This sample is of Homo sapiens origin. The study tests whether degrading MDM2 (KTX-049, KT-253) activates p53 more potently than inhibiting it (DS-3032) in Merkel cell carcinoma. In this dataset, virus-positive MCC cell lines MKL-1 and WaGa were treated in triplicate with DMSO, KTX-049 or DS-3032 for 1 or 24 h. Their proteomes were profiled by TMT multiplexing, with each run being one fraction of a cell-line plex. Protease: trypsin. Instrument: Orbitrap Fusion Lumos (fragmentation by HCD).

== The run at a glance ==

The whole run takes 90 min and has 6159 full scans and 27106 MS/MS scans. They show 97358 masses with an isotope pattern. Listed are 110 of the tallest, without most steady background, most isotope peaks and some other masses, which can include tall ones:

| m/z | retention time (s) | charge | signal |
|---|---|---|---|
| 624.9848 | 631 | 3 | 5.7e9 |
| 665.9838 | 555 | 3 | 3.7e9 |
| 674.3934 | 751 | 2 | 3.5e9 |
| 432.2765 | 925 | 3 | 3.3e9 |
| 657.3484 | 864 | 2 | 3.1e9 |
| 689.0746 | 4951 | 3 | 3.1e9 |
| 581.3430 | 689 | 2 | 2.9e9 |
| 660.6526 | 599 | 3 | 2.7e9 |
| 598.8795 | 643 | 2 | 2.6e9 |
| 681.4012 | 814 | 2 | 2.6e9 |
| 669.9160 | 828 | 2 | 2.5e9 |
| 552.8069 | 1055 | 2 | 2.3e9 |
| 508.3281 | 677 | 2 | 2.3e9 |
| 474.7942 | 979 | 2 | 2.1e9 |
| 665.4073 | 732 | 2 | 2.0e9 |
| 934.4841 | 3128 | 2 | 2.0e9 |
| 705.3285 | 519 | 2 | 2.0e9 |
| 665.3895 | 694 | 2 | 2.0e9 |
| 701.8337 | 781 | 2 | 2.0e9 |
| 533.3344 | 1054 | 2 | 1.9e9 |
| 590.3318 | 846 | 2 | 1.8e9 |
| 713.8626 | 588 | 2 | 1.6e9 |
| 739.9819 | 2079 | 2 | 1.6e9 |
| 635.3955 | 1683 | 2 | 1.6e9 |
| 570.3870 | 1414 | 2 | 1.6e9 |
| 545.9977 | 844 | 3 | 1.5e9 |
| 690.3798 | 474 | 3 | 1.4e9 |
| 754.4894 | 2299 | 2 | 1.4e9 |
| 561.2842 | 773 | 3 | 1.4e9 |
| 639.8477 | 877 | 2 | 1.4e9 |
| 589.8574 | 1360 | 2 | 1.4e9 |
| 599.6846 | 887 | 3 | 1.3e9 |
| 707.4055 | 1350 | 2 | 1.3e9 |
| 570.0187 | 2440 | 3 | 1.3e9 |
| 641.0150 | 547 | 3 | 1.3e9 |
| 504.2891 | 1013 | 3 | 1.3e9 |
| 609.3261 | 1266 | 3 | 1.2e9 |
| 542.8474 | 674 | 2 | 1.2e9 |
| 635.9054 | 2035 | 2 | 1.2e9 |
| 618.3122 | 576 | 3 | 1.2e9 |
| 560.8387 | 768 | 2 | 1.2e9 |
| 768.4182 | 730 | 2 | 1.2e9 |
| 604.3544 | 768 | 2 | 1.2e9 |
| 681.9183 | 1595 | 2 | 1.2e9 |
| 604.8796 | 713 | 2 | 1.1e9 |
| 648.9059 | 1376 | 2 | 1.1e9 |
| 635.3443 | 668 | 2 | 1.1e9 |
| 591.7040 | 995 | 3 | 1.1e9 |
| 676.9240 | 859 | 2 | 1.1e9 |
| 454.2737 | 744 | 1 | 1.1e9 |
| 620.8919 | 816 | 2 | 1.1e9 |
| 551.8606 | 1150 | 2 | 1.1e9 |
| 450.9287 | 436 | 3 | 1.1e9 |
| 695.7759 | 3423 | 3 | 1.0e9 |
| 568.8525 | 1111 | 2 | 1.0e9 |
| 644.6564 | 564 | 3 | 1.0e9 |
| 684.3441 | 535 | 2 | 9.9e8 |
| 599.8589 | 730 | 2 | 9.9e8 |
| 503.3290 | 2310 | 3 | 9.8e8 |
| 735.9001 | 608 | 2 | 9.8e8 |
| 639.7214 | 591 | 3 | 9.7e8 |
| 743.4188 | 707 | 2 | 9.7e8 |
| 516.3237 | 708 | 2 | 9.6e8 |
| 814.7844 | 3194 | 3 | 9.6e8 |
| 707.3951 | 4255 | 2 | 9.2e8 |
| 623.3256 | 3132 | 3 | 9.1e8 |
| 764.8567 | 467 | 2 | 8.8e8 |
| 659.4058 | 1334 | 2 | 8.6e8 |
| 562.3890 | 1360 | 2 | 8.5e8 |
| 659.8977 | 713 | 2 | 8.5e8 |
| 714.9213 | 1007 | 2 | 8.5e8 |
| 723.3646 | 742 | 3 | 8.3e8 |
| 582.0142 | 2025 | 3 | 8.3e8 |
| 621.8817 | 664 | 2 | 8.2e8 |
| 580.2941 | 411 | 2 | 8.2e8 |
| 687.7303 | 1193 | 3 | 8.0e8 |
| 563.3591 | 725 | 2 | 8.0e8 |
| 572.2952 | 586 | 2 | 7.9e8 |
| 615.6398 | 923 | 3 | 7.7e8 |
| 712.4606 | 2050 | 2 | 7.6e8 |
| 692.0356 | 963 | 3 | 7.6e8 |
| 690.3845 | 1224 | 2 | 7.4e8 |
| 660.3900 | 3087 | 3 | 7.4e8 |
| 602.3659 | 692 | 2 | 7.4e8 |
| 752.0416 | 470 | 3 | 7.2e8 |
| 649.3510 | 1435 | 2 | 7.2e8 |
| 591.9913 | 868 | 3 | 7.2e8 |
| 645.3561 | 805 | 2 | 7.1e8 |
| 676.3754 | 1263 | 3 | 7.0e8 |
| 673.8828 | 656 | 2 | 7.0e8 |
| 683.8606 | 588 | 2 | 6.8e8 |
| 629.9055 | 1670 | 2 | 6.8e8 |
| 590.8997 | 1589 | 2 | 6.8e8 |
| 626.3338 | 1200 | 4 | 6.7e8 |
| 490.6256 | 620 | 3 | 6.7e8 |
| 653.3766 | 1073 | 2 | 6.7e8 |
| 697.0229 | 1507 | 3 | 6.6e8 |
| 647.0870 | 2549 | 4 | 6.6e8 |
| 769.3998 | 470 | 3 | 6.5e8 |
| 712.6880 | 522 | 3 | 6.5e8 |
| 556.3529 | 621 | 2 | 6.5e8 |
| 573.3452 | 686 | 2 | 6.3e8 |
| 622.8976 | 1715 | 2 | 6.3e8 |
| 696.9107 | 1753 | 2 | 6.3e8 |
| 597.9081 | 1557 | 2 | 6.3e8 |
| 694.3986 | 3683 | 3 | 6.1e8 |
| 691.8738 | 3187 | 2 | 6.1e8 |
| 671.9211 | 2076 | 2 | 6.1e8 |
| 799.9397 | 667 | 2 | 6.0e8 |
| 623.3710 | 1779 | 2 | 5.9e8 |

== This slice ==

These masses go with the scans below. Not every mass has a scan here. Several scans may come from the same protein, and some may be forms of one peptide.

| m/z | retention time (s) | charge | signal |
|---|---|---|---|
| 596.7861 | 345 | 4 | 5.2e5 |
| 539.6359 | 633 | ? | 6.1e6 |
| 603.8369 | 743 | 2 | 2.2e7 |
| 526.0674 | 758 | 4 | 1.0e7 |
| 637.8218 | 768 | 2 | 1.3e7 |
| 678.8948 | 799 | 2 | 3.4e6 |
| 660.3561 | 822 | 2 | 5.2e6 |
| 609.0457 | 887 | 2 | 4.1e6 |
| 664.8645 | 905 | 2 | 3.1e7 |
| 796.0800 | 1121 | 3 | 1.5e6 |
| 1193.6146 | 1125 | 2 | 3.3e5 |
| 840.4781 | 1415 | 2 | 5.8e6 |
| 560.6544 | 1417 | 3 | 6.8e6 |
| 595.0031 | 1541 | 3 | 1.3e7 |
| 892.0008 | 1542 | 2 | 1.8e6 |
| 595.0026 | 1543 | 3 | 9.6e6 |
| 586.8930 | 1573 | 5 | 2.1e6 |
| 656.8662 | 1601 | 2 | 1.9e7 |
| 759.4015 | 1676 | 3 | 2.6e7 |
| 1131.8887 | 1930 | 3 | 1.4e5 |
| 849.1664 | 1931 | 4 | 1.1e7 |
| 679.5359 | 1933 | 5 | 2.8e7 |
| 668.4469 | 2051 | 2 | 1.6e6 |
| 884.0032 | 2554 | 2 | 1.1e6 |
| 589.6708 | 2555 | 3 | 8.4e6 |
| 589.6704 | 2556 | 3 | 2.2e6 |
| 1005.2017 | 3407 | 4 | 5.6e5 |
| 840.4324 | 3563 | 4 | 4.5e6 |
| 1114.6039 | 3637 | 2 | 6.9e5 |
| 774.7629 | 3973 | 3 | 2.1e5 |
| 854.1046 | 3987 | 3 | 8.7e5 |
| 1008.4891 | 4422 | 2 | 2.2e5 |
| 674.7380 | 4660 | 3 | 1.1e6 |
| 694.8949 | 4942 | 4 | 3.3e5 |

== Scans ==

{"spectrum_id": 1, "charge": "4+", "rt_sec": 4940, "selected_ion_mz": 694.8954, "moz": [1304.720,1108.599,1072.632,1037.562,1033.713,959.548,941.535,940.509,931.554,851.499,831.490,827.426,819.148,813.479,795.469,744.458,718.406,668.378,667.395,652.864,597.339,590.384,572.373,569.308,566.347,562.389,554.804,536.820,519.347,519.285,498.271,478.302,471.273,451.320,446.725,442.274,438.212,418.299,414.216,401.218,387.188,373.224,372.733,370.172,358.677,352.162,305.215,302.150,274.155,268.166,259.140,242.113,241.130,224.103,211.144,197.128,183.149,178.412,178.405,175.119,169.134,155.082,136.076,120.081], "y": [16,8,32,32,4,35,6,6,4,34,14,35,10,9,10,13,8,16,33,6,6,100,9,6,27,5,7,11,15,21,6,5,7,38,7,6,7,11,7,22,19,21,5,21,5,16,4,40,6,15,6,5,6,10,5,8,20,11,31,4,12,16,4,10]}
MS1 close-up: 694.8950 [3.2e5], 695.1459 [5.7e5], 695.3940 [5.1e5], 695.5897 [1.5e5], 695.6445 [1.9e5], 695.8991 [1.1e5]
Fragment assignments: nothing assigned
Peptide call: no peptide assigned

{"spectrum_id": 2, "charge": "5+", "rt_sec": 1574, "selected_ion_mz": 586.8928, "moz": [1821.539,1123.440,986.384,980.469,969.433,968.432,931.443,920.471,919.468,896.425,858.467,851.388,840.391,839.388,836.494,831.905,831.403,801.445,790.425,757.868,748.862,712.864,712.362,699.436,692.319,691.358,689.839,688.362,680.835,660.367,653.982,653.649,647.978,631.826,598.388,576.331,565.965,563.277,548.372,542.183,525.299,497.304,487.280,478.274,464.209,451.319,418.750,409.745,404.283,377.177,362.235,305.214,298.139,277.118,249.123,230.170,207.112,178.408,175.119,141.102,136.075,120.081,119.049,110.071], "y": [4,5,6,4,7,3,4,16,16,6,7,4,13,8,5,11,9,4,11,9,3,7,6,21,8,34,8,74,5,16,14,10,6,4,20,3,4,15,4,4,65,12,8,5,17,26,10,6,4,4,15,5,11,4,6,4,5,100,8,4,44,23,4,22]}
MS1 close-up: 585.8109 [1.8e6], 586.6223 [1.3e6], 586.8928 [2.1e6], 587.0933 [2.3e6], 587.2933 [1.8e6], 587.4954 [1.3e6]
Fragment assignments:
| m/z | ion |
|---|---|
| 110.071 | imm H |
| 120.081 | imm F |
| 136.075 | imm Y |
| 249.123 | TF internal |
| 277.118 | EF internal |
| 298.139 | PAE internal |
| 305.214 | intact tag |
| 362.235 | b1 |
| 409.745 | y4-H2O++ |
| 418.750 | y4++ |
| 451.319 | y1 |
| 478.274 | y5-H2O++ |
| 487.280 | y5++ |
| 497.304 | a2 |
| 525.299 | b2 |
| 598.388 | y2 |
| 631.826 | y8++ |
| 653.649 | y14+++ |
| 653.982 | y14+++ isotope |
| 660.367 | a3 |
| 688.362 | b3 |
| 699.436 | y3 |
| 748.862 | y10-H2O++ |
| 757.868 | y10++ |
| 801.445 | b4 |
| 831.403 | y11++ |
| 831.905 | y11++ isotope |
| 836.494 | y4 |
| 858.467 | b5 |
| 931.443 | y13++ |
Peptide call: (+304.21)-GYYLGNPAEFHDSSDHHTFK(+304.21)
Probability: 99%
Competing matches: nothing close

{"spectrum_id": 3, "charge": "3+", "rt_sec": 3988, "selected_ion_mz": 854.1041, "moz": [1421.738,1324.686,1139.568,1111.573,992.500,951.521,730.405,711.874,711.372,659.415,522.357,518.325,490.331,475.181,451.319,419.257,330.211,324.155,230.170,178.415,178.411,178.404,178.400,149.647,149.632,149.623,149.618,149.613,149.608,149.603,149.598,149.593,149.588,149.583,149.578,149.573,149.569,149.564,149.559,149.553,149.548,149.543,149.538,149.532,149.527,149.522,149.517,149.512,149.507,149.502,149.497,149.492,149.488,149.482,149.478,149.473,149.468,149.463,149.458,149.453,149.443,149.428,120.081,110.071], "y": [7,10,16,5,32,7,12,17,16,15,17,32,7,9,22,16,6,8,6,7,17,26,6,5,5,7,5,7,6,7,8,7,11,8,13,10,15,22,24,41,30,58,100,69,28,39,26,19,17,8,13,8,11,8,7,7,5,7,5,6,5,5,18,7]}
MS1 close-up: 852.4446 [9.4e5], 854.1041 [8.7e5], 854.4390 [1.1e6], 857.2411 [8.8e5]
Fragment assignments:
| m/z | ion |
|---|---|
| 110.071 | imm H |
| 120.081 | imm F |
| 324.155 | PPE internal |
| 330.211 | y3++ |
| 419.257 | b1 |
| 451.319 | y1 |
| 475.181 | PDFD internal |
| 490.331 | a2 |
| 518.325 | b2 |
| 522.357 | y2 |
| 659.415 | y3 |
| 711.372 | y9++ |
| 711.874 | y9++ isotope |
| 730.405 | b4 |
| 951.521 | y5 |
| 992.500 | b6 |
| 1111.573 | a7 |
| 1139.568 | b7 |
| 1324.686 | y8 |
| 1421.738 | y9 |
Peptide call: (+304.21)-NVPDFDFPPEFYEHAK(+304.21)
Probability: 99%
Competing matches: nothing close

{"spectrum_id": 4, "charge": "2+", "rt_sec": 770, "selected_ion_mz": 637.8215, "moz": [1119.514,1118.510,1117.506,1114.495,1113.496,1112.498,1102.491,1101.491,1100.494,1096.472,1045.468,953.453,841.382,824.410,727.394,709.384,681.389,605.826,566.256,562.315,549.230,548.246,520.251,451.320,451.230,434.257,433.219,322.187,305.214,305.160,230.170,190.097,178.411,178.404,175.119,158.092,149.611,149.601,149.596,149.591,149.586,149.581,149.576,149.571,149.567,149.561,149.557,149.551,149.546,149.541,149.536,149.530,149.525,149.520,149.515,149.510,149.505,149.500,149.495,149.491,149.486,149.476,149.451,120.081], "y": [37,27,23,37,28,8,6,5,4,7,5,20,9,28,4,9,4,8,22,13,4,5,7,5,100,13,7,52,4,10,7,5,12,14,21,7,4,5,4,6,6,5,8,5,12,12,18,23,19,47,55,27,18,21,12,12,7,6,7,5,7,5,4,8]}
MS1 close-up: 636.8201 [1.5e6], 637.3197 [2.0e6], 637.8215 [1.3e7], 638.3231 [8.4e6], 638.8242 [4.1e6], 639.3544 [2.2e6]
Fragment assignments:
| m/z | ion |
|---|---|
| 120.081 | imm F |
| 158.092 | y1-NH3 |
| 175.119 | y1 |
| 305.160 | y2-NH3 |
| 305.214 | intact tag |
| 322.187 | y2 |
| 433.219 | y3-H2O |
| 434.257 | b1 |
| 451.230 | y3 |
| 548.246 | y4-H2O |
| 549.230 | y4-NH3 |
| 562.315 | b2 |
| 566.256 | y4 |
| 681.389 | a3 |
| 709.384 | b3 |
| 824.410 | b4 |
| 841.382 | y6 |
| 953.453 | b5 |
Peptide call: (+304.21)-EQFN(+0.98)EFR
Probability: 99%
Competing matches: nothing close

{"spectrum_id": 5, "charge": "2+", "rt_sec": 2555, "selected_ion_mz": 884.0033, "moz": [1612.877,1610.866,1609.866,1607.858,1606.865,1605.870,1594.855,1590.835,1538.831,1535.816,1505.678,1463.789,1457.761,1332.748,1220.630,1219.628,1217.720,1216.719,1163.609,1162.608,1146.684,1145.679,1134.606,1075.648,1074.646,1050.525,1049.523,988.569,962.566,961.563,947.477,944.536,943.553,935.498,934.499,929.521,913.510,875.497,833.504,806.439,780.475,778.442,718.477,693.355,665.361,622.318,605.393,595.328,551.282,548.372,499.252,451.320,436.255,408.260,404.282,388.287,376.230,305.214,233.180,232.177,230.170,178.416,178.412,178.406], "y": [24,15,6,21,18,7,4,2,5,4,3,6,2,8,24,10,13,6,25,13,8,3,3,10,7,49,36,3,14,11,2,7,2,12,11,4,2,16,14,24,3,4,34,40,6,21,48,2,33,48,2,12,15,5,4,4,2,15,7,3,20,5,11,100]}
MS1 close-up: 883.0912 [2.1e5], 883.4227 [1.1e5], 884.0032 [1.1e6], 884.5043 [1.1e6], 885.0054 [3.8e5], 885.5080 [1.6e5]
Fragment assignments:
| m/z | ion |
|---|---|
| 305.214 | intact tag |
| 408.260 | a1 |
| 436.255 | b1 |
| 451.320 | y1 |
| 548.372 | y2 |
| 551.282 | b2 |
| 605.393 | y3 |
| 622.318 | b3 |
| 665.361 | a4 |
| 693.355 | b4 |
| 718.477 | y4 |
| 778.442 | a5 |
| 806.439 | b5 |
| 833.504 | y5 |
| 934.499 | b6 |
| 935.498 | b6 isotope |
| 943.553 | y6-H2O |
| 944.536 | y6-NH3 |
| 961.563 | y6 |
| 1049.523 | b7 |
| 1074.646 | y7 |
| 1134.606 | a8 |
| 1145.679 | y8 |
| 1162.608 | b8 |
| 1216.719 | y9 |
| 1219.628 | b9 |
Peptide call: (+304.21)-MDAAIQDLGPK(+304.21)
Probability: 99%
Competing matches: nothing close

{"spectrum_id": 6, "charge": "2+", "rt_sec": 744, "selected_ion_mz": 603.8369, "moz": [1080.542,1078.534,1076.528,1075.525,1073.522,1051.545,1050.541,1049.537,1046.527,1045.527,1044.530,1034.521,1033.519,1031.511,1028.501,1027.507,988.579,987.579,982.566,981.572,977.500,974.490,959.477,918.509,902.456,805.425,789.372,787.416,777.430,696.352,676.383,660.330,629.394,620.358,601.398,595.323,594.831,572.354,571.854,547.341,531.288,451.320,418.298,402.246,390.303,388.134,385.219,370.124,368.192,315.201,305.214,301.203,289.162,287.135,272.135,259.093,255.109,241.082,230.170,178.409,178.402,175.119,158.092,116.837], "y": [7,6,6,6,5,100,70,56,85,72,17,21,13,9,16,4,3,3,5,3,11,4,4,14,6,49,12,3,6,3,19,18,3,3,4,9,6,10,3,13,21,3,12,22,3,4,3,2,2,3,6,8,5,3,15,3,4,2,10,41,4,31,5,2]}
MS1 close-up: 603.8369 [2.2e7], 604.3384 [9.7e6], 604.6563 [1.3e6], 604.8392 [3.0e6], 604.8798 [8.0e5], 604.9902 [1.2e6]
Fragment assignments:
| m/z | ion |
|---|---|
| 158.092 | y1-NH3 |
| 175.119 | y1 |
| 272.135 | y2-NH3 |
| 289.162 | y2 |
| 305.214 | intact tag |
| 370.124 | EEE-H2O internal |
| 385.219 | y3-NH3 |
| 388.134 | EEE internal |
| 390.303 | a1 |
| 402.246 | y3 |
| 418.298 | b1 |
| 531.288 | y4 |
| 547.341 | b2 |
| 594.831 | p-H2O++ |
| 595.323 | p-NH3++ |
| 660.330 | y5 |
| 676.383 | b3 |
| 777.430 | a4 |
| 787.416 | b4-H2O |
| 789.372 | y6 |
| 805.425 | b4 |
| 918.509 | b5 |
Peptide call: (+304.21)-LEEEINR
Probability: 99%
Competing matches: nothing close

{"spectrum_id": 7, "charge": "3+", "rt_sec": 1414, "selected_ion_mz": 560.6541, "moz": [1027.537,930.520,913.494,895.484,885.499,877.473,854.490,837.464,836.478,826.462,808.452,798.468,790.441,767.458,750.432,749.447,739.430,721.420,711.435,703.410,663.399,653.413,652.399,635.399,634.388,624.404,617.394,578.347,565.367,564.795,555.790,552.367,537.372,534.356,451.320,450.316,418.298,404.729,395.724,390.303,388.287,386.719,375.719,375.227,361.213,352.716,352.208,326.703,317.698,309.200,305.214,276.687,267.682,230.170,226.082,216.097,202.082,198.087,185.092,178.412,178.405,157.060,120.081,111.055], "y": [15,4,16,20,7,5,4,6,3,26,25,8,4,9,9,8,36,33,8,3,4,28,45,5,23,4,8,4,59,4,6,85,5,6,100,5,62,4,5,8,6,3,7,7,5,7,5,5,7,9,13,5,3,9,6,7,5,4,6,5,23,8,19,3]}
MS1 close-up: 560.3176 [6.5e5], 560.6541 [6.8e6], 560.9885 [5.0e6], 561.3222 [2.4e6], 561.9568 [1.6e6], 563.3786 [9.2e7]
Fragment assignments:
| m/z | ion |
|---|---|
| 120.081 | imm F |
| 198.087 | NT-H2O internal |
| 202.082 | SN internal |
| 216.097 | NT internal |
| 267.682 | y2-H2O++ |
| 276.687 | y2++ |
| 305.214 | intact tag |
| 375.227 | y4-H2O++ |
| 375.719 | y4-NH3++ |
| 390.303 | a1 |
| 418.298 | b1 |
| 451.320 | y1 |
| 534.356 | y2-H2O |
| 537.372 | a2 |
| 552.367 | y2 |
| 565.367 | b2 |
| 624.404 | a3 |
| 634.388 | b3-H2O |
| 635.399 | y3-H2O |
| 652.399 | b3 |
| 653.413 | y3 |
| 711.435 | a4 |
| 721.420 | b4-H2O |
| 739.430 | b4 |
| 749.447 | y4-H2O |
| 750.432 | y4-NH3 |
| 767.458 | y4 |
| 798.468 | a5 |
| 808.452 | b5-H2O |
| 826.462 | b5 |
| 836.478 | y5-H2O |
| 837.464 | y5-NH3 |
| 854.490 | y5 |
| 885.499 | a6 |
| 895.484 | b6-H2O |
| 913.494 | b6 |
| 1027.537 | b7 |
Peptide call: (+304.21)-LFSSSSNTTK(+304.21)
Probability: 99%
Competing matches: nothing close

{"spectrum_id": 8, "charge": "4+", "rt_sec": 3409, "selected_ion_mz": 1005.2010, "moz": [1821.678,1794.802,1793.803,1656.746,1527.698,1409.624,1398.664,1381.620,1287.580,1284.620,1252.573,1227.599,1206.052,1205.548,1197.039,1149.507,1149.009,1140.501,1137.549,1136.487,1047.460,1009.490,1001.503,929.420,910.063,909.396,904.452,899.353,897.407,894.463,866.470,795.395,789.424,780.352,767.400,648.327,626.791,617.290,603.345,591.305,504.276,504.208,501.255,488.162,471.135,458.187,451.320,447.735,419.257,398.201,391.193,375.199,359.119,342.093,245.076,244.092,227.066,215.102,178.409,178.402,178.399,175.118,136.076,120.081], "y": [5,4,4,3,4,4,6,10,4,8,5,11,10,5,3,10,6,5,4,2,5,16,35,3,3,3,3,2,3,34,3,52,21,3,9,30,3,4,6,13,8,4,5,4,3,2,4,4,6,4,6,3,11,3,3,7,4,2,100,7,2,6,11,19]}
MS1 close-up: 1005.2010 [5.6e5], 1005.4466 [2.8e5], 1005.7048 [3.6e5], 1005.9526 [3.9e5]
Fragment assignments:
| m/z | ion |
|---|---|
| 120.081 | imm F |
| 136.076 | imm Y |
| 175.118 | y1 |
| 215.102 | VD internal |
| 227.066 | DE-H2O internal |
| 244.092 | DQ internal |
| 245.076 | DE internal |
| 359.119 | DQD internal |
| 391.193 | y3 |
| 419.257 | b1 |
| 458.187 | VDQD internal |
| 488.162 | DQDE internal |
| 501.255 | y8++ |
| 504.276 | y4 |
| 591.305 | b3 |
| 603.345 | y5 |
| 648.327 | b4 |
| 767.400 | a5 |
| 789.424 | y6 |
| 795.395 | b5 |
| 866.470 | a6 |
| 894.463 | b6 |
| 897.407 | y15++ |
| 904.452 | y7 |
| 1001.503 | y8 |
| 1009.490 | b7 |
| 1136.487 | y19-H2O++ |
| 1137.549 | b8 |
| 1227.599 | y10 |
| 1252.573 | b9 |
| 1284.620 | y11 |
| 1381.620 | b10 |
| 1398.664 | y12 |
| 1527.698 | y13 |
| 1656.746 | y14 |
| 1793.803 | y15 |
| 1794.802 | y15 isotope |
Peptide call: (+304.21)-NGDGFVDQDEYIADM(+15.99)FSHEENGPEPDWVLSER
Probability: 99%
Competing matches: nothing close

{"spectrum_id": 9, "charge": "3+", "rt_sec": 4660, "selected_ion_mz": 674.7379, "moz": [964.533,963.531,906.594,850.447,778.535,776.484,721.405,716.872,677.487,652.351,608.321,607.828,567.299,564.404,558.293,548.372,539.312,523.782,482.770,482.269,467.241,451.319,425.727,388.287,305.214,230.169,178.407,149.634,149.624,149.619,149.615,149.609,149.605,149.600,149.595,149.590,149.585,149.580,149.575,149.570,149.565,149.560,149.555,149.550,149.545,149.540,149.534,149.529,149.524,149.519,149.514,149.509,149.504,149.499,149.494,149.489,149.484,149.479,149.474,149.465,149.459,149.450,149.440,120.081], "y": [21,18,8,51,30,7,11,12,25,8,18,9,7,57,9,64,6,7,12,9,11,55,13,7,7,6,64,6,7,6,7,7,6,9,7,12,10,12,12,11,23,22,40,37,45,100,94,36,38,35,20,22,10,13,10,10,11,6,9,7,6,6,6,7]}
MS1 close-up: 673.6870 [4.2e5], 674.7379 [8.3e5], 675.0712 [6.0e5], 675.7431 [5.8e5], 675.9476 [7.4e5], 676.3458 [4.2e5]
Fragment assignments:
| m/z | ion |
|---|---|
| 305.214 | intact tag |
| 451.319 | y1 |
| 548.372 | y2 |
| 608.321 | b3 |
| 721.405 | b4 |
| 776.484 | y4 |
| 850.447 | b5 |
| 963.531 | b6 |
| 964.533 | b6 isotope |
Peptide call: (+304.21)-SSEIEILAVDLPK(+304.21)
Probability: 99%
Competing matches: nothing close

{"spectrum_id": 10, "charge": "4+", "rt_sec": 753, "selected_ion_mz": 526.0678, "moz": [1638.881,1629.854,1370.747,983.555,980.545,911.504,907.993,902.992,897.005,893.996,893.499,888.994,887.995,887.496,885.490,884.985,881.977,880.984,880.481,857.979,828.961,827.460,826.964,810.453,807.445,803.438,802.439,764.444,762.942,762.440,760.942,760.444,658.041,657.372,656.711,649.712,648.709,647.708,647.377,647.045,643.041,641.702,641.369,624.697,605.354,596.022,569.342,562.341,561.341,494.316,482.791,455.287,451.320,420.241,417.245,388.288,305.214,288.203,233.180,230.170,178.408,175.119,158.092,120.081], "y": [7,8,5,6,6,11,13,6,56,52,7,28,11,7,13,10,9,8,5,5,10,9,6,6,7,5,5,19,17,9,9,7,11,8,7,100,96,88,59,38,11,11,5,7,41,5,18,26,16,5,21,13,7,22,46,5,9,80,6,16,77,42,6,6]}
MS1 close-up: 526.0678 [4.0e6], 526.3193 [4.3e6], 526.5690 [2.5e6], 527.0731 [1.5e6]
Fragment assignments:
| m/z | ion |
|---|---|
| 158.092 | y1-NH3 |
| 175.119 | y1 |
| 288.203 | y2 |
| 305.214 | intact tag |
| 417.245 | y3 |
| 420.241 | b1 |
| 455.287 | b3++ |
| 482.791 | y5++ |
| 561.341 | y9+++ |
| 562.341 | b7+++ |
| 569.342 | b5++ |
| 605.354 | b8+++ |
Peptide call: (+304.21)-DGK(+304.21)LDK(+304.21)DEIR
Probability: 99%
Competing matches: nothing close

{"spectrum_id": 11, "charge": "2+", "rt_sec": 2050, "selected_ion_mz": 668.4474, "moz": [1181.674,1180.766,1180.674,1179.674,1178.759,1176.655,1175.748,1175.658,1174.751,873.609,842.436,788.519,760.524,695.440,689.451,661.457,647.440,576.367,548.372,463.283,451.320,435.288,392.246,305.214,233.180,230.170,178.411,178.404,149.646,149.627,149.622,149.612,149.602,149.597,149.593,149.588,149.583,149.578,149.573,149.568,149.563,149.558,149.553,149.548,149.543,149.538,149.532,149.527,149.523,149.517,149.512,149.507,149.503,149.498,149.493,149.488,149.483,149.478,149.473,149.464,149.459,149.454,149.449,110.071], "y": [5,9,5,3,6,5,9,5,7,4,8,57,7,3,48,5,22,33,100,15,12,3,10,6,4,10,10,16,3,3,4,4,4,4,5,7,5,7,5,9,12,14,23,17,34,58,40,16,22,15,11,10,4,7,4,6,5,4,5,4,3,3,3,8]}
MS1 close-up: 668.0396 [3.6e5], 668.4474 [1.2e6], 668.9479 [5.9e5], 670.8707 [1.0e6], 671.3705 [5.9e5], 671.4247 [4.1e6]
Fragment assignments:
| m/z | ion |
|---|---|
| 305.214 | intact tag |
| 392.246 | b1 |
| 435.288 | a2 |
| 451.320 | y1 |
| 463.283 | b2 |
| 548.372 | y2 |
| 576.367 | b3 |
| 647.440 | y3 |
| 661.457 | a4 |
| 689.451 | b4 |
| 760.524 | y4 |
| 788.519 | b5 |
| 873.609 | y5 |
Peptide call: (+304.21)-SALIVPK(+304.21)
Probability: 99%
Competing matches: nothing close

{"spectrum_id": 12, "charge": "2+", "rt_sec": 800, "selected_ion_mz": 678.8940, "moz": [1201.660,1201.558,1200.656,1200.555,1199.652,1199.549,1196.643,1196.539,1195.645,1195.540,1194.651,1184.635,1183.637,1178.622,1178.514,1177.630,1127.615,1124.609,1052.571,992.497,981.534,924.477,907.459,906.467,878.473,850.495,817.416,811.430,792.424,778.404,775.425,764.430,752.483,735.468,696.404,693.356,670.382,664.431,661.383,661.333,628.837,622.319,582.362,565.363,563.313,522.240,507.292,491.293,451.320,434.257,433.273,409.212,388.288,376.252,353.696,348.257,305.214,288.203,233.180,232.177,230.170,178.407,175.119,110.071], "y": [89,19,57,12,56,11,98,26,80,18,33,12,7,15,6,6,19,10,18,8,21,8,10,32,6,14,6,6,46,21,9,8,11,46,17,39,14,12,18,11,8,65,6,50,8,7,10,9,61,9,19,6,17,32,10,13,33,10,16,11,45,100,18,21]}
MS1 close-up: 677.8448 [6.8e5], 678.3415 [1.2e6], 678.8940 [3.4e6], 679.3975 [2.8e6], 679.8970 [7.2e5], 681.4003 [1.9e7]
Fragment assignments:
| m/z | ion |
|---|---|
| 305.214 | intact tag |
| 348.257 | a1 |
| 376.252 | b1 |
| 451.320 | y1 |
| 507.292 | b2 |
| 565.363 | y2 |
| 622.319 | b3 |
| 664.431 | y3 |
| 670.382 | p-NH3++ |
| 693.356 | b4 |
| 735.468 | y4 |
| 764.430 | a5 |
| 792.424 | b5 |
| 850.495 | y5 |
| 878.473 | a6 |
| 906.467 | b6 |
| 981.534 | y6 |
Peptide call: (+304.21)-AMDAVNK(+304.21)
Probability: 99%
Competing matches: nothing close

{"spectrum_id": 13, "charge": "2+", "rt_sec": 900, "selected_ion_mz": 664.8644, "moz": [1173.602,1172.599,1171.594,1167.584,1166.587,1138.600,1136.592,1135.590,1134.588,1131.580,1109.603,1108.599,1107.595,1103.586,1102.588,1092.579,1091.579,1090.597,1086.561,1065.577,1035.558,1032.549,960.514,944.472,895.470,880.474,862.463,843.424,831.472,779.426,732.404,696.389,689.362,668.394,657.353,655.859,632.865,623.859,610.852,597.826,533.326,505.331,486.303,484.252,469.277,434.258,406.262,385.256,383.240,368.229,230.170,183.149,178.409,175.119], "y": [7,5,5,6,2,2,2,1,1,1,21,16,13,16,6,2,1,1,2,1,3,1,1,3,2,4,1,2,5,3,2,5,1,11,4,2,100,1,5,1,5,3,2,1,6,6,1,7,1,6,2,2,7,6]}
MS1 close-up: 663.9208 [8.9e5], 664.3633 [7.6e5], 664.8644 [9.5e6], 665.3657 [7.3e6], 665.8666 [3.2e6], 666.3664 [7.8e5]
Fragment assignments:
| m/z | ion |
|---|---|
| 175.119 | y1 |
| 368.229 | y3-NH3 |
| 385.256 | y3 |
| 406.262 | a1 |
| 434.258 | b1 |
| 469.277 | y4-NH3 |
| 486.303 | y4 |
| 505.331 | a2 |
| 533.326 | b2 |
| 632.865 | p-CH4SO++ |
| 655.859 | p-H2O++ |
| 668.394 | a3 |
| 696.389 | b3 |
| 732.404 | y6-CH4SO |
| 779.426 | b4-CH4SO |
| 831.472 | y7-CH4SO |
| 843.424 | b4 |
| 880.474 | b5-CH4SO |
| 895.470 | y7 |
| 944.472 | b5 |
| 1136.592 | b7-H2O |
Peptide call: (+304.21)-EVYM(+15.99)TPLR
Probability: 99%
Competing matches: nothing close

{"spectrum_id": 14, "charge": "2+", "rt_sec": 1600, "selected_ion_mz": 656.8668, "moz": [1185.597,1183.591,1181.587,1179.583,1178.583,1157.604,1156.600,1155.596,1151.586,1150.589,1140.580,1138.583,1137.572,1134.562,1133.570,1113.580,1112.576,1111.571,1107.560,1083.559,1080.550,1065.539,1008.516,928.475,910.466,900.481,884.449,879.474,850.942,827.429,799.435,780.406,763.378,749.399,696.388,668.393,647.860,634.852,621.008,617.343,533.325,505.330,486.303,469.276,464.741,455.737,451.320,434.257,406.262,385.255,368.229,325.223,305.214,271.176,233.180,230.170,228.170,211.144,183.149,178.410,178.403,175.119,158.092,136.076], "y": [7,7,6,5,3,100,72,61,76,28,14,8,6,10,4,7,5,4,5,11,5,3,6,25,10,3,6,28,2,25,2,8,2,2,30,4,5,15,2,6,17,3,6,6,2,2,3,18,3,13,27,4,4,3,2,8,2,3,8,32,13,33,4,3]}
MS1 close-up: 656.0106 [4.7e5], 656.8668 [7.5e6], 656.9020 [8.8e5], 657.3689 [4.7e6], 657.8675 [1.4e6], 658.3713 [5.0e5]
Relative to scan 13, this peptide measures about 16.00 Da lighter. The peaks in common include that scan's b1, b2, b3, y1, y3 and y4. Moved by the same mass: that scan's b4 to 827.429, b5 to 928.475, y7 to 879.474.
Fragment assignments:
| m/z | ion |
|---|---|
| 136.076 | imm Y |
| 158.092 | y1-NH3 |
| 175.119 | y1 |
| 271.176 | y2-NH3 |
| 305.214 | intact tag |
| 368.229 | y3-NH3 |
| 385.255 | y3 |
| 406.262 | a1 |
| 434.257 | b1 |
| 469.276 | y4-NH3 |
| 486.303 | y4 |
| 505.330 | a2 |
| 533.325 | b2 |
| 617.343 | y5 |
| 647.860 | p-H2O++ |
| 668.393 | a3 |
| 696.388 | b3 |
| 763.378 | y6-NH3 |
| 780.406 | y6 |
| 799.435 | a4 |
| 827.429 | b4 |
| 879.474 | y7 |
| 900.481 | a5 |
| 910.466 | b5-H2O |
| 928.475 | b5 |
Peptide call: (+304.21)-EVYMTPLR
Probability: 99%
Competing matches: nothing close

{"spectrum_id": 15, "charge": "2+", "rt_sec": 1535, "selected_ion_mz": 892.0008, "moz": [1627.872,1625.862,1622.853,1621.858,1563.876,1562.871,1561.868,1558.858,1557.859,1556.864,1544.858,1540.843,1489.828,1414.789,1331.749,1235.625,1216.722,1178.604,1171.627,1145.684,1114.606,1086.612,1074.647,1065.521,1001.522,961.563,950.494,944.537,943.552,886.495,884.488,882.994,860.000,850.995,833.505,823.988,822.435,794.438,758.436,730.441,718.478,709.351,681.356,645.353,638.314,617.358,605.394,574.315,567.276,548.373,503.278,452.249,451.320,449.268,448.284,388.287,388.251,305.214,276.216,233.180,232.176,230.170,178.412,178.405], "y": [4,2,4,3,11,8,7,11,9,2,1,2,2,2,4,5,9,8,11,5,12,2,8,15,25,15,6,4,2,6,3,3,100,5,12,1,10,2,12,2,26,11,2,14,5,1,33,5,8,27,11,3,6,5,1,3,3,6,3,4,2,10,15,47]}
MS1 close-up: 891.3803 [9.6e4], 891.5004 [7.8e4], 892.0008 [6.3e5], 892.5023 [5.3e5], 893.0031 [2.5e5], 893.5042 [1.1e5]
Compared with scan 5, this peptide measures about 16.00 Da heavier. The peaks in common include that scan's y2, y3, y4, y5, y6, y7, y8 and y9. Shifted by that mass: scan 5's b1 to 452.249, b2 to 567.276, b3 to 638.314, b4 to 709.351, b5 to 822.435.
Fragment assignments:
| m/z | ion |
|---|---|
| 305.214 | intact tag |
| 451.320 | y1 |
| 452.249 | b1 |
| 503.278 | b2-CH4SO |
| 548.373 | y2 |
| 567.276 | b2 |
| 574.315 | b3-CH4SO |
| 605.394 | y3 |
| 638.314 | b3 |
| 645.353 | b4-CH4SO |
| 681.356 | a4 |
| 709.351 | b4 |
| 718.478 | y4 |
| 758.436 | b5-CH4SO |
| 794.438 | a5 |
| 822.435 | b5 |
| 833.505 | y5 |
| 860.000 | p-CH4SO++ |
| 882.994 | p-H2O++ |
| 886.495 | b6-CH4SO |
| 943.552 | y6-H2O |
| 944.537 | y6-NH3 |
| 950.494 | b6 |
| 961.563 | y6 |
| 1001.522 | b7-CH4SO |
| 1065.521 | b7 |
| 1074.647 | y7 |
| 1114.606 | b8-CH4SO |
| 1145.684 | y8 |
| 1171.627 | b9-CH4SO |
| 1178.604 | b8 |
| 1216.722 | y9 |
| 1235.625 | b9 |
| 1331.749 | y10 |
Peptide call: (+304.21)-M(+15.99)DAAIQDLGPK(+304.21)
Probability: 99%
Competing matches: nothing close

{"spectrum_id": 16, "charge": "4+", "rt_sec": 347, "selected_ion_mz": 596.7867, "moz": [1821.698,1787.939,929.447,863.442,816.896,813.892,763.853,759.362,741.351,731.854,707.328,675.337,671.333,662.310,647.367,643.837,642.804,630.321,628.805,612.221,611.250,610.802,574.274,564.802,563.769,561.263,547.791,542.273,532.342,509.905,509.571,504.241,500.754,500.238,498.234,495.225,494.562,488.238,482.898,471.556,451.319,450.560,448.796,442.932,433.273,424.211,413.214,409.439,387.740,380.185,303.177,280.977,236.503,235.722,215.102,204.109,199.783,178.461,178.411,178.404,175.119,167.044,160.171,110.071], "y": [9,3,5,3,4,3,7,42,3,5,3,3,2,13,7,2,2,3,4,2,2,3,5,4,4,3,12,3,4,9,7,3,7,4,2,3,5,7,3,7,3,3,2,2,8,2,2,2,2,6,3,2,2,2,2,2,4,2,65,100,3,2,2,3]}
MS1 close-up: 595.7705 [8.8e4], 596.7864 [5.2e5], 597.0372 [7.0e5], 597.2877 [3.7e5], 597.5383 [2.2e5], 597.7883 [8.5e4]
Fragment assignments:
| m/z | ion |
|---|---|
| 110.071 | imm H |
| 175.119 | y1 |
| 303.177 | y2 |
| 380.185 | y6++ |
| 433.273 | b1 |
| 471.556 | b9+++ |
| 500.754 | b6++ |
| 509.571 | b10+++ |
| 509.905 | b10+++ isotope |
| 532.342 | b2 |
| 561.263 | y4 |
| 574.274 | b7++ |
| 642.804 | b8++ |
| 647.367 | b3 |
| 662.310 | y5 |
| 741.351 | y6-H2O |
| 759.362 | y6 |
| 763.853 | b10++ |
| 863.442 | b5 |
Peptide call: (+304.21)-QVDSEHM(+15.99)HQNVPTEEQR
Probability: 99%
Competing matches: nothing close

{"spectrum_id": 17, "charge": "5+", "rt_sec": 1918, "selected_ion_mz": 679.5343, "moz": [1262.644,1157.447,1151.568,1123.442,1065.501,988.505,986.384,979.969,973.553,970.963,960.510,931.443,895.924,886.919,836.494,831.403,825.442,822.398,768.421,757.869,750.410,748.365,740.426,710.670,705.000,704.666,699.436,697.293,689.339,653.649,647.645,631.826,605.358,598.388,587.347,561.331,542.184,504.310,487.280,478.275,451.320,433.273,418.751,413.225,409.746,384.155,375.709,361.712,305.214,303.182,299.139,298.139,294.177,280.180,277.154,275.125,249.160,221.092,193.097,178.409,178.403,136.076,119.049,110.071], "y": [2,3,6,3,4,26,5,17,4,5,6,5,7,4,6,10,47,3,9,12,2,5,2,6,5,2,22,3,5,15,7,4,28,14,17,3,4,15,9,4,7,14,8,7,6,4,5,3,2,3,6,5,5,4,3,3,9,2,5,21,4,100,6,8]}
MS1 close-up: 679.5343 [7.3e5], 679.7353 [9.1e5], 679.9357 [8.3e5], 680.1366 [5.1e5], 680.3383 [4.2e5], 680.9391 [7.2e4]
Compared with scan 2, this peptide measures about 463.21 Da heavier. The peaks in common include scan 2's y4, y4++, y5++, y8++, y10++, y11++, y13++ and y14+++. Shifted by that mass: scan 2's b1 to 825.442 (b5 here), b2 to 988.505 (b6 here), b3 to 1151.568 (b7 here).
Fragment assignments:
| m/z | ion |
|---|---|
| 110.071 | imm H |
| 136.076 | imm Y |
| 193.097 | YG-CO internal |
| 221.092 | YG internal |
| 249.160 | YL-CO internal |
| 275.125 | HH internal |
| 277.154 | YL internal |
| 298.139 | PAE internal |
| 305.214 | intact tag |
| 384.155 | YGY internal |
| 409.746 | y4-H2O++ |
| 418.751 | y4++ |
| 433.273 | b1 |
| 451.320 | y1 |
| 478.275 | y5-H2O++ |
| 487.280 | y5++ |
| 504.310 | b2 |
| 587.347 | b3-H2O |
| 598.388 | y2 |
| 605.358 | b3 |
| 631.826 | y8++ |
| 653.649 | y14+++ |
| 689.339 | y9++ |
| 697.293 | PAEFHD internal |
| 699.436 | y3 |
| 710.670 | y16+++ |
| 740.426 | a4 |
| 748.365 | y17+++ |
| 750.410 | b4-H2O |
| 757.869 | y10++ |
| 768.421 | b4 |
| 822.398 | y11-H2O++ |
| 825.442 | b5 |
| 831.403 | y11++ |
| 836.494 | y4 |
| 886.919 | y12-H2O++ |
| 895.924 | y12++ |
| 931.443 | y13++ |
| 960.510 | a6 |
| 970.963 | y14-H2O++ |
| 973.553 | y5 |
| 979.969 | y14++ |
| 988.505 | b6 |
| 1065.501 | y16++ |
| 1151.568 | b7 |
| 1262.644 | y8 |
Peptide call: (+304.21)-QATYGYYLGNPAEFHDSSDHHTFK(+304.21)
Probability: 99%
Competing matches: nothing close

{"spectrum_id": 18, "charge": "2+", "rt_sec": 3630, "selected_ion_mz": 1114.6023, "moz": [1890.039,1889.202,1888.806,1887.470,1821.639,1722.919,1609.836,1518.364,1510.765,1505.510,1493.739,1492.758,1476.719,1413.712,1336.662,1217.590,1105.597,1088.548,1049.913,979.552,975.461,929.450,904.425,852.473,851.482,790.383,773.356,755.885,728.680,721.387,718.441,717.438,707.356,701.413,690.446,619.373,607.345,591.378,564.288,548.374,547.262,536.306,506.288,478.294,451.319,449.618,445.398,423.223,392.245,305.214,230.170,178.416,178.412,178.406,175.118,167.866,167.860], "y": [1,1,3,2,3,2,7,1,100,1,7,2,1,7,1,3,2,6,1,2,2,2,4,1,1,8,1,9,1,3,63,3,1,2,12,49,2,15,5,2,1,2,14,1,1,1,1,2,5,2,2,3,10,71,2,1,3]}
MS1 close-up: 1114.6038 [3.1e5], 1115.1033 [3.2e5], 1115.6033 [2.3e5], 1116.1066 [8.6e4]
Fragment assignments:
| m/z | ion |
|---|---|
| 175.118 | y1 |
| 305.214 | intact tag |
| 392.245 | b1 |
| 423.223 | PPVE internal |
| 478.294 | a2 |
| 506.288 | b2 |
| 536.306 | PPVEL internal |
| 547.262 | y4-NH3 |
| 564.288 | y4 |
| 591.378 | a3 |
| 607.345 | PPVELA internal |
| 619.373 | b3 |
| 690.446 | a4 |
| 701.413 | b4-NH3 |
| 707.356 | y12++ |
| 718.441 | b4 |
| 755.885 | y13++ |
| 773.356 | y6-NH3 |
| 790.383 | y6 |
| 904.425 | y7 |
| 975.461 | y8 |
| 1088.548 | y9 |
| 1105.597 | p-H2O++ |
| 1217.590 | y10 |
| 1413.712 | y12 |
| 1492.758 | y13-H2O |
| 1493.739 | y13-NH3 |
| 1510.765 | y13 |
| 1609.836 | y14 |
| 1722.919 | y15 |
Peptide call: (+304.21)-SNLVPPVELANPENQFR
Probability: 99%
Competing matches: nothing close

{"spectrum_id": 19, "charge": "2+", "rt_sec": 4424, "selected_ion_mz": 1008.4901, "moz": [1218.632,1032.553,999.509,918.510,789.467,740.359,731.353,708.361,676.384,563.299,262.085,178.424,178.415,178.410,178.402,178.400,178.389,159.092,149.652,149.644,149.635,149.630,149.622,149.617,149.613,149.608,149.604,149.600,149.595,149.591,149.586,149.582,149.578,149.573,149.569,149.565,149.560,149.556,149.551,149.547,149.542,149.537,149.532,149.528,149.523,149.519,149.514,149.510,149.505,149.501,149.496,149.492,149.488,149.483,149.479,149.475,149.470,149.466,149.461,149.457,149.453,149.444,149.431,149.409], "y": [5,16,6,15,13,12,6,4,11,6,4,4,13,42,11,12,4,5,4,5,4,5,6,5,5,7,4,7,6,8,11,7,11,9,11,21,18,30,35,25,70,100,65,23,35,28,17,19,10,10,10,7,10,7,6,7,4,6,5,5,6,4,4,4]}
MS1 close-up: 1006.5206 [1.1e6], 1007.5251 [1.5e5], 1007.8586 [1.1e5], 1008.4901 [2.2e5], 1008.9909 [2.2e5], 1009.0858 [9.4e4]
Fragment assignments:
| m/z | ion |
|---|---|
| 159.092 | imm W |
| 563.299 | b2 |
| 676.384 | b3 |
| 789.467 | b4 |
| 918.510 | b5 |
| 1032.553 | b6 |
| 1218.632 | b7 |
Peptide call: (+304.21)-EEILENWNM(+15.99)FVGSQ
Probability: 60%
Competing matches: nothing close

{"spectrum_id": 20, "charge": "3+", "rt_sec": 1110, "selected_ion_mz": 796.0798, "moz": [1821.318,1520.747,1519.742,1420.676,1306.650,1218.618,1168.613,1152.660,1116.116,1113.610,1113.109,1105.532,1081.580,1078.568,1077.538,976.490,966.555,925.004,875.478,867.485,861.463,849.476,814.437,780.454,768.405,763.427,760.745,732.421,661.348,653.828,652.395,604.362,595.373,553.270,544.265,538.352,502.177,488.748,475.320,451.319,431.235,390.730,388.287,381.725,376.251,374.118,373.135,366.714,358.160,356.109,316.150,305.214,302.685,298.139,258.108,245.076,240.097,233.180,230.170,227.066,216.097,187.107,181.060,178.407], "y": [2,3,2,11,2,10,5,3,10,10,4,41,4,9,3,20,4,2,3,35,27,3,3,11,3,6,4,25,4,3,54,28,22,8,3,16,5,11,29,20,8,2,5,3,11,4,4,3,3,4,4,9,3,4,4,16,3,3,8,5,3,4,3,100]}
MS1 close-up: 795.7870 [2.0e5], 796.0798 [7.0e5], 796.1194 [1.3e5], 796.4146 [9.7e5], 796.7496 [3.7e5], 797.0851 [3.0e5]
Fragment assignments:
| m/z | ion |
|---|---|
| 187.107 | VS internal |
| 216.097 | SQ internal |
| 227.066 | ED-H2O internal |
| 240.097 | EQ-H2O internal |
| 245.076 | ED internal |
| 258.108 | EQ internal |
| 298.139 | LSD-H2O internal |
| 305.214 | intact tag |
| 316.150 | LSD internal |
| 356.109 | EDE-H2O internal |
| 358.160 | DEL internal |
| 373.135 | QED internal |
| 374.118 | EDE internal |
| 376.251 | b1 |
| 381.725 | y5-H2O++ |
| 390.730 | y5++ |
| 451.319 | y1 |
| 475.320 | b2 |
| 502.177 | EQED internal |
| 538.352 | y2 |
| 595.373 | y3 |
| 604.362 | b3 |
| 652.395 | y4 |
| 732.421 | b4 |
| 763.427 | y5-NH3 |
| 780.454 | y5 |
| 849.476 | y6-H2O |
| 861.463 | b5 |
| 867.485 | y6 |
| 966.555 | y7 |
| 976.490 | b6 |
| 1077.538 | a7 |
| 1081.580 | y8 |
| 1105.532 | b7 |
| 1168.613 | y9 |
| 1218.618 | b8 |
| 1420.676 | b10 |
| 1519.742 | b11 |
| 1520.747 | b11 isotope |
Peptide call: (+304.21)-AVEQEDELSDVSQGGSK(+304.21)
Probability: 99%
Competing matches: nothing close

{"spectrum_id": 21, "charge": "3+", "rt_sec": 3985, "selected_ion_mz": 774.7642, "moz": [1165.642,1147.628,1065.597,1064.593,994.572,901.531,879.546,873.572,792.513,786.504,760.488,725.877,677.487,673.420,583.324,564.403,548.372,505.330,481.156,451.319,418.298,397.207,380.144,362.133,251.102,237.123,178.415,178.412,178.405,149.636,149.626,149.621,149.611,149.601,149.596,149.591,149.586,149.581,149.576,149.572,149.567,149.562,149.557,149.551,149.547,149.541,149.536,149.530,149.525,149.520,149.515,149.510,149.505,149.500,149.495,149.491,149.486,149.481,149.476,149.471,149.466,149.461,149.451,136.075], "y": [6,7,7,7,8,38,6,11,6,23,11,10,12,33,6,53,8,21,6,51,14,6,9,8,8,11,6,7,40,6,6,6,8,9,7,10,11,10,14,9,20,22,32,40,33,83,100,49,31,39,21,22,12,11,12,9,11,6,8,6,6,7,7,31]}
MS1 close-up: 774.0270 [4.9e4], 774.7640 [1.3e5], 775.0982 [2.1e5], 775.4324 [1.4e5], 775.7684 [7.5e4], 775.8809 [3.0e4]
Fragment assignments:
| m/z | ion |
|---|---|
| 136.075 | imm Y |
| 362.133 | DYT-H2O internal |
| 380.144 | DYT internal |
| 397.207 | PAID internal |
| 418.298 | b1 |
| 451.319 | y1 |
| 481.156 | YDSD internal |
| 505.330 | b2 |
| 564.403 | y2 |
| 673.420 | b4 |
| 677.487 | y3 |
| 786.504 | b5 |
| 792.513 | y4 |
| 879.546 | y5 |
| 901.531 | b6 |
| 994.572 | y6 |
| 1064.593 | b7 |
| 1065.597 | b7 isotope |
| 1147.628 | b8-H2O |
| 1165.642 | b8 |
Peptide call: (+304.21)-ISPAIDYTYDSDILK(+304.21)
Probability: 99%
Competing matches: nothing close

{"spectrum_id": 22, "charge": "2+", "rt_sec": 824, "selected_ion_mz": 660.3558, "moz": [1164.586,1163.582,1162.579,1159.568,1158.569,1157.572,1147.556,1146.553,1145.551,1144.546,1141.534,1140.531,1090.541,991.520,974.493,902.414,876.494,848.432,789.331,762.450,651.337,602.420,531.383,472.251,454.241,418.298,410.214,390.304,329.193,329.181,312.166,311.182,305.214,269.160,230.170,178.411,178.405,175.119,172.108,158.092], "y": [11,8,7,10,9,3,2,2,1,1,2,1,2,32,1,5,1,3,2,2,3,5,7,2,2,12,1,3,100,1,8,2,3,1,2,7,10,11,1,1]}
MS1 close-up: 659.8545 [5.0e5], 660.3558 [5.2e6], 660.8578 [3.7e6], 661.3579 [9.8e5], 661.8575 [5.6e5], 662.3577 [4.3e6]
Fragment assignments:
| m/z | ion |
|---|---|
| 158.092 | y1-NH3 |
| 175.119 | y1 |
| 305.214 | intact tag |
| 311.182 | y3-H2O |
| 312.166 | y3-NH3 |
| 329.193 | y3 |
| 390.304 | a1 |
| 418.298 | b1 |
| 531.383 | b2 |
| 602.420 | b3 |
| 762.450 | b4 |
| 789.331 | y7 |
| 876.494 | b5 |
| 902.414 | y8 |
| 974.493 | b6-NH3 |
| 991.520 | b6 |
Peptide call: (+304.21)-ILAC(+57.02)NDPGR
Probability: 99%
Competing matches: nothing close

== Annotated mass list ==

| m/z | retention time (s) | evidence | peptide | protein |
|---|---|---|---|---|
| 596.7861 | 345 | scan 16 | (+304.21)-QVDSEHM(+15.99)HQNVPTEEQR | ATRX |
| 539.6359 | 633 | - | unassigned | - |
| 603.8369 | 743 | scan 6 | (+304.21)-LEEEINR | PTPRA |
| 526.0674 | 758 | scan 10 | (+304.21)-DGK(+304.21)LDK(+304.21)DEIR | RCN1 |
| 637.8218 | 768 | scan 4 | (+304.21)-EQFN(+0.98)EFR | RCN1 |
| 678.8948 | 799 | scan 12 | (+304.21)-AMDAVNK(+304.21) | ATRX |
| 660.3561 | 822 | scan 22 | (+304.21)-ILAC(+57.02)NDPGR | TBC1D24 |
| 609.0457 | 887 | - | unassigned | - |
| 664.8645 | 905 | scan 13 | (+304.21)-EVYM(+15.99)TPLR | NCAPG |
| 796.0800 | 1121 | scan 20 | (+304.21)-AVEQEDELSDVSQGGSK(+304.21) | SPAG9 |
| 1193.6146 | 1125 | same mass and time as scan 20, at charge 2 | (+304.21)-AVEQEDELSDVSQGGSK(+304.21) | SPAG9 |
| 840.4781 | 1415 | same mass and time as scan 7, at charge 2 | (+304.21)-LFSSSSNTTK(+304.21) | SPAG9 |
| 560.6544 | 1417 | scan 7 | (+304.21)-LFSSSSNTTK(+304.21) | SPAG9 |
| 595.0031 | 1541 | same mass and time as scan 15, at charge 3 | (+304.21)-M(+15.99)DAAIQDLGPK(+304.21) | TBC1D24 |
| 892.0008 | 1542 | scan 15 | (+304.21)-M(+15.99)DAAIQDLGPK(+304.21) | TBC1D24 |
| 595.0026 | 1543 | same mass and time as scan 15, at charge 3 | (+304.21)-M(+15.99)DAAIQDLGPK(+304.21) | TBC1D24 |
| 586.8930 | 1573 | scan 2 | (+304.21)-GYYLGNPAEFHDSSDHHTFK(+304.21) | RCN1 |
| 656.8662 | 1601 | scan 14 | (+304.21)-EVYMTPLR | NCAPG |
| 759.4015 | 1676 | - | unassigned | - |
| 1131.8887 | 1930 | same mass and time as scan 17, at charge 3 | (+304.21)-QATYGYYLGNPAEFHDSSDHHTFK(+304.21) | RCN1 |
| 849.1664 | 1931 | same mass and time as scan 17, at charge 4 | (+304.21)-QATYGYYLGNPAEFHDSSDHHTFK(+304.21) | RCN1 |
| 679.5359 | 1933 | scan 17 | (+304.21)-QATYGYYLGNPAEFHDSSDHHTFK(+304.21) | RCN1 |
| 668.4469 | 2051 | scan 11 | (+304.21)-SALIVPK(+304.21) | ATRX |
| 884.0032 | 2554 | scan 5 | (+304.21)-MDAAIQDLGPK(+304.21) | TBC1D24 |
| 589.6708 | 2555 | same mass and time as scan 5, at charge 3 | (+304.21)-MDAAIQDLGPK(+304.21) | TBC1D24 |
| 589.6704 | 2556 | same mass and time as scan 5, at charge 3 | (+304.21)-MDAAIQDLGPK(+304.21) | TBC1D24 |
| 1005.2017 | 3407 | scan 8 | (+304.21)-NGDGFVDQDEYIADM(+15.99)FSHEENGPEPDWVLSER | RCN1 |
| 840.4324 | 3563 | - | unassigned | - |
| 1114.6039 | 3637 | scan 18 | (+304.21)-SNLVPPVELANPENQFR | GNAS |
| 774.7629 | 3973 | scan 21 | (+304.21)-ISPAIDYTYDSDILK(+304.21) | EIF2AK4 |
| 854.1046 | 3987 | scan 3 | (+304.21)-NVPDFDFPPEFYEHAK(+304.21) | GNAS |
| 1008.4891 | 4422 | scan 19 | (+304.21)-EEILENWNM(+15.99)FVGSQ (uncertain) | RCN1, if the peptide is right |
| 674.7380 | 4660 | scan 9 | (+304.21)-SSEIEILAVDLPK(+304.21) | EIF2AK4 |
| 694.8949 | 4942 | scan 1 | unassigned | - |

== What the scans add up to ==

- Scans 2, 4, 8, 10 and 17: 5 peptides of Reticulocalbin-1 (RCN1, Q15293). These scans cover residues 142-165, 218-256 and 261-270 of its 331 residues. Scan 19 may belong here too.
- Scans 3 and 18: 2 peptides of Guanine nucleotide-binding protein G(s) subunit alpha isoforms short (GNAS, P63092). These scans cover residues 111-127 and 136-151 of its 394 residues.
- Scans 5, 15 and 22: 2 peptides of TBC1 domain family member 24 (TBC1D24, Q9ULP9). These scans cover residues 15-25 and 158-166 of its 559 residues.
- Scans 7 and 20: 2 peptides of C-Jun-amino-terminal kinase-interacting protein 4 (SPAG9, O60271). These scans cover residues 257-273 and 559-568 of its 1321 residues.
- Scans 9 and 21: 2 peptides of eIF-2-alpha kinase GCN2 (EIF2AK4, Q9P2K8). These scans cover residues 1039-1053 and 1569-1581 of its 1649 residues.
- Scans 11, 12 and 16: 3 peptides of Transcriptional regulator ATRX (ATRX, P46100). These scans cover residues 344-350, 419-425 and 468-484 of its 2492 residues.